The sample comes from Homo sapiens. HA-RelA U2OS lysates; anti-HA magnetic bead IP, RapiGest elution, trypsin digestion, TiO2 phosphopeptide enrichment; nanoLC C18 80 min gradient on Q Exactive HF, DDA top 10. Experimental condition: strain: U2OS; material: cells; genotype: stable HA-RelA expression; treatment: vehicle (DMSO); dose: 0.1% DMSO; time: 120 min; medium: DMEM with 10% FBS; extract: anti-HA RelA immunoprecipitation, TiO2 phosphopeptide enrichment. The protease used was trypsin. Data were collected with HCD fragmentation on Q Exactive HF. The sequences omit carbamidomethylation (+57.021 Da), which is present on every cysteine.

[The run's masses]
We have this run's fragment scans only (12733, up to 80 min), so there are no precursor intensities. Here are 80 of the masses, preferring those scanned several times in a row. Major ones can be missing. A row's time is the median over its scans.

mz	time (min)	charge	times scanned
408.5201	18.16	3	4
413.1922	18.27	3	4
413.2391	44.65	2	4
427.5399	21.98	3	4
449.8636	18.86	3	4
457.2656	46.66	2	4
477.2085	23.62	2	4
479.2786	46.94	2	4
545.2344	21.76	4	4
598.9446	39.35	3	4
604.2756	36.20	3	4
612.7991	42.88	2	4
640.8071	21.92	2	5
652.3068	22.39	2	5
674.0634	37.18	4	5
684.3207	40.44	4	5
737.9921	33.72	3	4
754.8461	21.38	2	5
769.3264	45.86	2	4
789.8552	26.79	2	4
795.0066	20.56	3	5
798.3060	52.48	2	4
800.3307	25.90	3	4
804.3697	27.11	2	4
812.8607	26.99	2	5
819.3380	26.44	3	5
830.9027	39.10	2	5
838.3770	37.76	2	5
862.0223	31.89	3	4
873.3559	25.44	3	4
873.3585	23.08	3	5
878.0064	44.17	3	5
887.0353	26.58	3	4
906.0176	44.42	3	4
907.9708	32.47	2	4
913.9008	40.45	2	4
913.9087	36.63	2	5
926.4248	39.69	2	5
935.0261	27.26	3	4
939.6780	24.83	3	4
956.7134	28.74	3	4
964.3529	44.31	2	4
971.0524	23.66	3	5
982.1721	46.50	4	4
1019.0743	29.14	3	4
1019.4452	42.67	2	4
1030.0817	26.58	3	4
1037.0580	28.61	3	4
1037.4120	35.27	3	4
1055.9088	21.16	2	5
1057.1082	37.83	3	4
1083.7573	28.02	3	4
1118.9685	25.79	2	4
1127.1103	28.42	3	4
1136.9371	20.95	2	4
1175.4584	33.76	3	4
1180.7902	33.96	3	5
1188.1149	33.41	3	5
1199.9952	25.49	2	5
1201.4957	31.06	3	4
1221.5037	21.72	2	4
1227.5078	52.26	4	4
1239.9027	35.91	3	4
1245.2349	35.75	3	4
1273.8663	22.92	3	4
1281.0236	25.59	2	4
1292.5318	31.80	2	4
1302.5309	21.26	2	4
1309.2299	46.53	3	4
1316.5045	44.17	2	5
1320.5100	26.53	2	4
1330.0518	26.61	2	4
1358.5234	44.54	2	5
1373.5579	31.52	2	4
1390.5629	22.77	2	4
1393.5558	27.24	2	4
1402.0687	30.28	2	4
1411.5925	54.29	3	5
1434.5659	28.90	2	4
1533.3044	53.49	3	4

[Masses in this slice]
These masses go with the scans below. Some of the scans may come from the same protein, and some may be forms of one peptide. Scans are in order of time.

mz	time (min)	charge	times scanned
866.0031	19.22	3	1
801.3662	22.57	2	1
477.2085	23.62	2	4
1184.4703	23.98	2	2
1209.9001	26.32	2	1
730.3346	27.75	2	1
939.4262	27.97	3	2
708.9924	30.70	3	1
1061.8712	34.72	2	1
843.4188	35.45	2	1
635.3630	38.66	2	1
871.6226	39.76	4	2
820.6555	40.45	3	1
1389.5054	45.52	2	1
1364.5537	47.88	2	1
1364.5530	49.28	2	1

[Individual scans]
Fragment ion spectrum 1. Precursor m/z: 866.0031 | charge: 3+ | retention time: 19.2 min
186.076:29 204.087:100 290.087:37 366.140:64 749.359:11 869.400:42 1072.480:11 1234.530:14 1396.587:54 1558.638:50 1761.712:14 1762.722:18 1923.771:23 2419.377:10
Annotation: no ion series assigned
Peptide: unidentified

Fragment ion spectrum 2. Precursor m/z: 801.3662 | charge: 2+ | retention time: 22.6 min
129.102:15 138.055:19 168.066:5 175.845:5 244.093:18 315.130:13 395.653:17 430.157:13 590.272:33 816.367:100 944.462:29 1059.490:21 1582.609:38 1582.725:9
Annotation: 590.272 [y5]; 816.367 [y7 +PE]; 944.462 [y8 +K]; 1059.490 [y9 +D]; 244.093 [b3 +DAG]; 315.130 [b4 +A]; 430.157 [b5 +D]
Peptide: DAGADLDKPEPTCGR
Assignment confidence: 0.99
Other contenders: n/a

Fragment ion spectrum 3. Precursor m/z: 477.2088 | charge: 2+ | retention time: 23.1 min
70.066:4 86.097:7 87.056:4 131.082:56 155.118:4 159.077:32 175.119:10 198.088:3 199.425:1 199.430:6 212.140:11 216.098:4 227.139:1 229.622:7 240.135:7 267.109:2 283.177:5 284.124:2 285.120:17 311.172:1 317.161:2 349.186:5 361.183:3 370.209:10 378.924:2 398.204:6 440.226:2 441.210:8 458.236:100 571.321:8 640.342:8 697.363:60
Annotation: 175.119 [y1 +R]; 361.183 [y3 +GE]; 458.236 [y4 +P]; 229.622 [y4(2+)]; 571.321 [y5 +I]; 159.077 [b2 +SA]; 216.098 [b3 +G]; 440.226 [y4-H2O]; 441.210 [y4-NH3]; 640.342 [y6-H3PO4]; 697.363 [y7-H3PO4]; 349.186 [y7-H3PO4(2+)]; 198.088 [b3-H2O]; 285.120 [b4-H3PO4]; 398.204 [b5-H3PO4]; 131.082 [a2]; 284.124 [internal PGE]; 70.066 [immonium P]; 86.097 [immonium L/I]
Peptide: SAGS[Phospho]IPGER
Assignment confidence: 0.99
Other contenders: n/a

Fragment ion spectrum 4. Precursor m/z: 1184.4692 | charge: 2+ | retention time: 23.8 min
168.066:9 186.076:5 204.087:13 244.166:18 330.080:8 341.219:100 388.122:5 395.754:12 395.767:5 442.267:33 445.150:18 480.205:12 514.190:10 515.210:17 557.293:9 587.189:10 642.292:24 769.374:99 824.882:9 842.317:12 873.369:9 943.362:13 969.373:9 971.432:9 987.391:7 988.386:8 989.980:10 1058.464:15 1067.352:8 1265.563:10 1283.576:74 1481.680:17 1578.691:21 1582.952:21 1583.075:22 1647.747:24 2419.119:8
Annotation: 244.166 [y2 +PK]; 341.219 [y3 +P]; 442.267 [y4 +T]; 557.293 [y5 +D]; 769.374 [y7 +PD]; 971.432 [y9 +SD]; 1058.464 [y10 +S]; 1283.576 [y12 +PQ]; 642.292 [y12(2+)]; 1481.680 [y14 +PT]; 873.369 [y16(2+) +PS[Phospho]]; 1265.563 [y12-H2O]; 1647.747 [y16-H3PO4]; 987.391 [b11-H3PO4]; 1067.352 [b11-H2O]; 515.210 [internal PQSSD]; 988.386 [b11-H3PO4 M+1]
Peptide: SSGSSGCPS[Phospho]PTPQSSDPDDTPPK
Assignment confidence: 0.90
Other contenders: n/a

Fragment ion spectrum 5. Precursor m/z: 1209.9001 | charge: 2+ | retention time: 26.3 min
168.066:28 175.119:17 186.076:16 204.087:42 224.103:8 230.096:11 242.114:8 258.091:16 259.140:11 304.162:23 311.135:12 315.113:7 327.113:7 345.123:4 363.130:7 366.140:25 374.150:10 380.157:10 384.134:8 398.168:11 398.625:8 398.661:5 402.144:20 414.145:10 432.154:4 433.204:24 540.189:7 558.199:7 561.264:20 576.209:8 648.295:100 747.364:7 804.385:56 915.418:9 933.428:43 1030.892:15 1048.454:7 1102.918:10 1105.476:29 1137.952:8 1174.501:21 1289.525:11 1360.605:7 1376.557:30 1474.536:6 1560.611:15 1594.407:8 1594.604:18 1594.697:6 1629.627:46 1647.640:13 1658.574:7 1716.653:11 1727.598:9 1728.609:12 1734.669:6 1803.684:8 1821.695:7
Annotation: 175.119 [y1 +R]; 304.162 [y2 +E]; 433.204 [y3 +E]; 561.264 [y4 +Q]; 648.295 [y5 +S]; 747.364 [y6 +V]; 804.385 [y7 +G]; 933.428 [y8 +E]; 1048.454 [y9 +D]; 1105.476 [y10 +G]; 1474.536 [y13 +SDS[Phospho]]; 242.114 [b3 +SGP]; 402.144 [b4 +C]; 576.209 [b6 +SS]; 915.418 [y8-H2O]; 1174.501 [y11-H3PO4]; 1289.525 [y12-H3PO4]; 1376.557 [y13-H3PO4]; 1658.574 [y15-H3PO4]; 224.103 [b3-H2O]; 384.134 [b4-H2O]; 558.199 [b6-H2O]; 374.150 [a4]; 230.096 [internal PC-CO]; 258.091 [internal PC]; 315.113 [internal GPC]; 327.113 [internal PCS-H2O]; 345.123 [internal PCS]; 432.154 [internal PCSS]
Peptide: SGPCSSSS[Phospho]DSDS[Phospho]GDEGVSQEER
Assignment confidence: 0.75
Other contenders: SGPCSSS[Phospho]SDSDS[Phospho]GDEGVSQEER (0.20)
The doubt is over which residue is modified.

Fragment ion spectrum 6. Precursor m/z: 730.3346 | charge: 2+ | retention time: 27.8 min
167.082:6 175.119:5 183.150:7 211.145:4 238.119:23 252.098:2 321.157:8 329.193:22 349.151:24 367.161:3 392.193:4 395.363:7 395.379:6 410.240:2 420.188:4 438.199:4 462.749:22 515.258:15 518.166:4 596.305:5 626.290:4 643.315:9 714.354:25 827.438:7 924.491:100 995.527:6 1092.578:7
Annotation: 175.119 [y1 +R]; 329.193 [y3 +PG]; 515.258 [y5 +GE]; 643.315 [y6 +Q]; 714.354 [y7 +A]; 827.438 [y8 +L]; 924.491 [y9 +P]; 462.749 [y9(2+)]; 995.527 [y10 +A]; 1092.578 [y11 +P]; 626.290 [y6-NH3]; 367.161 [b4-H3PO4]; 438.199 [b5-H3PO4]; 518.166 [b5-H2O]; 183.150 [internal PL-CO]; 211.145 [internal PL]; 410.240 [internal PLAQ]; 596.305 [internal PLAQGE]
Peptide: EAS[Phospho]PAPLAQGEPGR
Assignment confidence: 0.99
Other contenders: n/a

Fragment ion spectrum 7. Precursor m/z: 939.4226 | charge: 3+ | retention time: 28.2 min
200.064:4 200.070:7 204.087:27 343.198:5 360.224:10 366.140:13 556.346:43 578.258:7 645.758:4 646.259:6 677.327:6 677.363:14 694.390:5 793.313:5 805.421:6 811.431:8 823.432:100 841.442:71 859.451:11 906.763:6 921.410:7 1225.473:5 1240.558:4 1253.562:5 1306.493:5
Annotation: no ion series assigned
Peptide: none found

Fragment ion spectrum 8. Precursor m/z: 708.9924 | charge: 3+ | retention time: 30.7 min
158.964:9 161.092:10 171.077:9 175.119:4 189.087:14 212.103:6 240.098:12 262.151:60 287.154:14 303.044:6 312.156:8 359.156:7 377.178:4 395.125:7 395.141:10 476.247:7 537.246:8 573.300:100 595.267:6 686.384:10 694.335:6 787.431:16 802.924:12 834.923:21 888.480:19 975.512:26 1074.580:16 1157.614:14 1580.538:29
Annotation: 175.119 [y1 +R]; 262.151 [y2 +S]; 377.178 [y3 +D]; 476.247 [y4 +V]; 573.300 [y5 +P]; 287.154 [y5(2+)]; 686.384 [y6 +L]; 787.431 [y7 +T]; 888.480 [y8 +T]; 975.512 [y9 +S]; 1074.580 [y10 +V]; 834.923 [y15(2+)]; 189.087 [b2 +ST]; 1157.614 [y11-CH4SO]; 802.924 [y15-CH4SO(2+)]; 171.077 [b2-H2O]; 359.156 [b4-H3PO4]; 161.092 [a2]; 212.103 [internal PN]; 312.156 [internal PVD]; 595.267 [internal PNVHM[Oxidation]]; 694.335 [internal PNVHM[Oxidation]V]
Peptide: STST[Phospho]PNVHM[Oxidation]VSTTLPVDSR
Assignment confidence: 0.60
Other contenders: STS[Phospho]TPNVHM[Oxidation]VSTTLPVDSR (0.30); S[Phospho]TSTPNVHM[Oxidation]VSTTLPVDSR (0.05)
The doubt is over which residue is modified.

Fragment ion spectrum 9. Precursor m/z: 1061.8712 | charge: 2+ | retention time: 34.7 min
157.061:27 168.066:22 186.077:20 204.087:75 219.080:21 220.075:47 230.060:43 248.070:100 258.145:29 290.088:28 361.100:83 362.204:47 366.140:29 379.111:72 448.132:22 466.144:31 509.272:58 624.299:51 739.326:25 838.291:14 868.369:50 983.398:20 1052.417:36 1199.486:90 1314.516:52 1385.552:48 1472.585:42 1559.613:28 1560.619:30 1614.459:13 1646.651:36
Annotation: 362.204 [y3 +SQK]; 509.272 [y4 +F]; 624.299 [y5 +D]; 739.326 [y6 +D]; 868.369 [y7 +E]; 983.398 [y8 +D]; 248.070 [b2 +CS]; 379.111 [b3 +M]; 466.144 [b4 +S]; 1614.459 [b14]; 258.145 [y2-NH3]; 1052.417 [y9-H3PO4]; 1199.486 [y10-H3PO4]; 1314.516 [y11-H3PO4]; 1385.552 [y12-H3PO4]; 1472.585 [y13-H3PO4]; 1559.613 [y14-H3PO4]; 1646.651 [y15-H3PO4]; 230.060 [b2-H2O]; 361.100 [b3-H2O]; 448.132 [b4-H2O]; 220.075 [a2]; 219.080 [internal SM]; 1560.619 [y14-H3PO4 M+1]
Peptide: CSMSSSADFS[Phospho]DEDDFSQK
Assignment confidence: 0.99
Other contenders: n/a

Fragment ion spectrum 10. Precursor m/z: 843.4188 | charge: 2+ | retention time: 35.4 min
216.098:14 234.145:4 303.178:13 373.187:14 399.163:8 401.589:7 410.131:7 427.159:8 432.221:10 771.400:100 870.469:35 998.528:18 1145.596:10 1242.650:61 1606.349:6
Annotation: 303.178 [y2 +QR]; 432.221 [y3 +E]; 771.400 [y6 +PIE]; 870.469 [y7 +V]; 998.528 [y8 +Q]; 1145.596 [y9 +F]; 1242.650 [y10 +P]; 216.098 [b2 +TN]; 427.159 [b4-NH3]; 373.187 [internal PFQ]
Peptide: TNNNPFQVPIEEQR
Assignment confidence: 0.99
Other contenders: n/a

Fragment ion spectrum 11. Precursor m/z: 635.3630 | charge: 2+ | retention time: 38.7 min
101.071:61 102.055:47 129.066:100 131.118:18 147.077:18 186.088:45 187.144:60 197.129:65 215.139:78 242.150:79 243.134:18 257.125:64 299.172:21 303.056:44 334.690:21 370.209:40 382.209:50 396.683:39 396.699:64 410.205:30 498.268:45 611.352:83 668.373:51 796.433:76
Annotation: no ion series assigned
Peptide: no reliable match

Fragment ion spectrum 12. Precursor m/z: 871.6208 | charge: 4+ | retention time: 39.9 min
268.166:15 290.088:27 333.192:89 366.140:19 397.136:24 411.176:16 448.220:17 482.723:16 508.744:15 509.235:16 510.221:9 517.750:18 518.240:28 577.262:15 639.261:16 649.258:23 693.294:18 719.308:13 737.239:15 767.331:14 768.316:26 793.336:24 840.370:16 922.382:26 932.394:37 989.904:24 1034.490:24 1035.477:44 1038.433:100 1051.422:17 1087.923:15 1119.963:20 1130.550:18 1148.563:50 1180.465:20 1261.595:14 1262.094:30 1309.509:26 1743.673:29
Annotation: 333.192 [y2 +WK]; 448.220 [y3 +D]; 577.262 [y4 +E]; 793.336 [y6 +SE]; 922.382 [y7 +E]; 1051.422 [y8 +E]; 1180.465 [y9 +E]; 1309.509 [y10 +E]; 719.308 [y11(2+) +K]; 840.370 [y13(2+) +LE]; 767.331 [b7]; 1034.490 [b10 +PVA]; 517.750 [b10(2+)]; 932.394 [y15-H3PO4(2+)]; 989.904 [y16-H3PO4(2+)]; 1038.433 [y17-H3PO4(2+)]; 1119.963 [y18-H3PO4(2+)]; 649.258 [b6-NH3]; 508.744 [b10-H2O(2+)]; 509.235 [b10-NH3(2+)]; 1130.550 [b11-NH3]; 268.166 [internal PVA]; 737.239 [internal PDS[Phospho]DLE]
Peptide: TPDTNHTPVALYPDS[Phospho]DLEKEEEESEEDWK
Assignment confidence: 0.99
Other contenders: n/a

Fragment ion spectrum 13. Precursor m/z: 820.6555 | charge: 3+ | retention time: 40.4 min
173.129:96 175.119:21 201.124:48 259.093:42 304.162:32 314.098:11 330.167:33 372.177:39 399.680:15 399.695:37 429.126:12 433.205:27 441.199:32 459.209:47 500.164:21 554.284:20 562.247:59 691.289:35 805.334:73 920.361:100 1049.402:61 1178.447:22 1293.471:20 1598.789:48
Annotation: 175.119 [y1 +R]; 304.162 [y2 +E]; 433.205 [y3 +E]; 562.247 [y4 +E]; 691.289 [y5 +E]; 805.334 [y6 +N]; 920.361 [y7 +D]; 1049.402 [y8 +E]; 1178.447 [y9 +E]; 1293.471 [y10 +D]; 201.124 [b2 +SI]; 330.167 [b3 +E]; 459.209 [b4 +E]; 441.199 [b4-H2O]; 554.284 [b5-H2O]; 173.129 [a2]; 259.093 [internal EE]; 372.177 [internal IEE]
Peptide: SIEEILADS[Phospho]EDEEDNEEEER
Assignment confidence: 0.99
Other contenders: n/a

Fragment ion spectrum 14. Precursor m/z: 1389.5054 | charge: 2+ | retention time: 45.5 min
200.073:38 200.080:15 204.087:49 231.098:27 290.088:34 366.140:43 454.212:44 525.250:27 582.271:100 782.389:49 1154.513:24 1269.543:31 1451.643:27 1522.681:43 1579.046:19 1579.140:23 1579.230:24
Annotation: 454.212 [y3 +CFK]; 525.250 [y4 +A]; 582.271 [y5 +G]; 782.389 [y7 +SL]; 1154.513 [y10 +EQD]; 1269.543 [y11 +D]; 231.098 [b2 +TE]; 1451.643 [y13-H3PO4]; 1522.681 [y14-H3PO4]
Peptide: TES[Phospho]EEEEENAS[Phospho]LDEQDSLGACFK with an M+1 precursor
Assignment confidence: 0.45
Other contenders: TES[Phospho]EEEEEN[Deamidated]AS[Phospho]LDEQDSLGACFK (0.45)
Either deamidation, or the instrument picked a heavier isotope.

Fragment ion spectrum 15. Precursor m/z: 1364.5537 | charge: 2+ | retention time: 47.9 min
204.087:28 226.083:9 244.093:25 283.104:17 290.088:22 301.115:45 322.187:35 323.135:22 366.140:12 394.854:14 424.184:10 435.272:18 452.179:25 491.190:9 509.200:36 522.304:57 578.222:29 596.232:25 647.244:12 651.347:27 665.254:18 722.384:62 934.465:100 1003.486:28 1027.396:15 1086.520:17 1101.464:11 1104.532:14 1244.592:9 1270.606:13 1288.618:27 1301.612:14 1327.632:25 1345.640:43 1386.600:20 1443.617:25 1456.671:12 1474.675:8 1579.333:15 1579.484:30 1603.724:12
Annotation: 322.187 [y2 +FR]; 435.272 [y3 +L]; 522.304 [y4 +S]; 651.347 [y5 +E]; 722.384 [y6 +A]; 934.465 [y8 +PD]; 1101.464 [y9 +S[Phospho]]; 1386.600 [y12 +PST]; 1443.617 [y13 +G]; 323.135 [b3 +[Gln->pyro-Glu]-QPN]; 452.179 [b4 +E]; 509.200 [b5 +G]; 596.232 [b6 +S]; 1027.396 [b10]; 1003.486 [y9-H3PO4]; 1104.532 [y10-H3PO4]; 1288.618 [y12-H3PO4]; 1345.640 [y13-H3PO4]; 1474.675 [y14-H3PO4]; 1603.724 [y15-H3PO4]; 491.190 [b5-H2O]; 578.222 [b6-H2O]; 665.254 [b7-H2O]; 424.184 [a4]; 226.083 [internal NE-H2O]; 244.093 [internal NE]; 283.104 [internal NEG-H2O]; 301.115 [internal NEG]
Peptide: [Gln->pyro-Glu]-QPNEGSSSQEEEGPSTS[Phospho]PDAESLFR
Assignment confidence: 0.99
Other contenders: n/a

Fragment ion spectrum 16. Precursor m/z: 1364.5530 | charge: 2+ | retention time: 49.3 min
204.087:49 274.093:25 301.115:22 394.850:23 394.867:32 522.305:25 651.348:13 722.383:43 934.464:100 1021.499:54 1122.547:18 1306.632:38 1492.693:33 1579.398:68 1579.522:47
Annotation: 522.305 [y4]; 651.348 [y5 +E]; 722.383 [y6 +A]; 934.464 [y8 +PD]; 1021.499 [y9 +S]; 1122.547 [y10 +T]; 1306.632 [y12 +PS]; 1492.693 [y14 +EG]; 301.115 [internal NEG]
Peptide: [Gln->pyro-Glu]-QPNEGSS[Phospho]SQEEEGPSTSPDAESLFR
Assignment confidence: 0.35
Other contenders: [Gln->pyro-Glu]-QPNEGSSS[Phospho]QEEEGPSTSPDAESLFR (0.30); [Gln->pyro-Glu]-QPNEGS[Phospho]SSQEEEGPSTSPDAESLFR (0.25)
The doubt is over which residue is modified.

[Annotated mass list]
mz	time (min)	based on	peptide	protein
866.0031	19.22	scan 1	unknown	-
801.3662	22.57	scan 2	DAGADLDKPEPTCGR	NFKBIB
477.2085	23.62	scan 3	SAGS[Phospho]IPGER	RELA
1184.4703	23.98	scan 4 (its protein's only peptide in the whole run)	SSGSSGCPS[Phospho]PTPQSSDPDDTPPK	CBX6 (rests on one peptide)
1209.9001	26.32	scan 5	SGPCSSSS[Phospho]DSDS[Phospho]GDEGVSQEER (site uncertain)	a variant or close relative of NFKBIB
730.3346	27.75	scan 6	EAS[Phospho]PAPLAQGEPGR	PHRF1
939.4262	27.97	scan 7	unknown	-
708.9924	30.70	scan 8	STST[Phospho]PNVHM[Oxidation]VSTTLPVDSR (site uncertain)	RAF1
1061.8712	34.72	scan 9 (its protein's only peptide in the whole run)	CSMSSSADFS[Phospho]DEDDFSQK	DST (rests on one peptide)
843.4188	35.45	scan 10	TNNNPFQVPIEEQR	RELA
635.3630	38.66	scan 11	unknown	-
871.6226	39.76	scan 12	TPDTNHTPVALYPDS[Phospho]DLEKEEEESEEDWK	NFKBIB
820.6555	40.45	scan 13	SIEEILADS[Phospho]EDEEDNEEEER	RRP12
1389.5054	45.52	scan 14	TES[Phospho]EEEEENAS[Phospho]LDEQDSLGACFK with an M+1 precursor (uncertain)	PHF8
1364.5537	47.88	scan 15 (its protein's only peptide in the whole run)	[Gln->pyro-Glu]-QPNEGSSSQEEEGPSTS[Phospho]PDAESLFR	MAGEA4 (rests on one peptide)
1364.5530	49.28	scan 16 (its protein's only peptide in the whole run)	[Gln->pyro-Glu]-QPNEGSS[Phospho]SQEEEGPSTSPDAESLFR (site uncertain)	MAGEA4 (rests on one peptide)

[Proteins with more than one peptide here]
- Scans 2, 5 and 12: 3 peptides of NF-kappa-B inhibitor beta (NFKBIB, Q15653) or of its close relatives.
- Scans 3 and 10: 2 peptides of Transcription factor p65 (RELA, Q04206). These scans cover residues 42-50 and 136-149 of its 551 residues.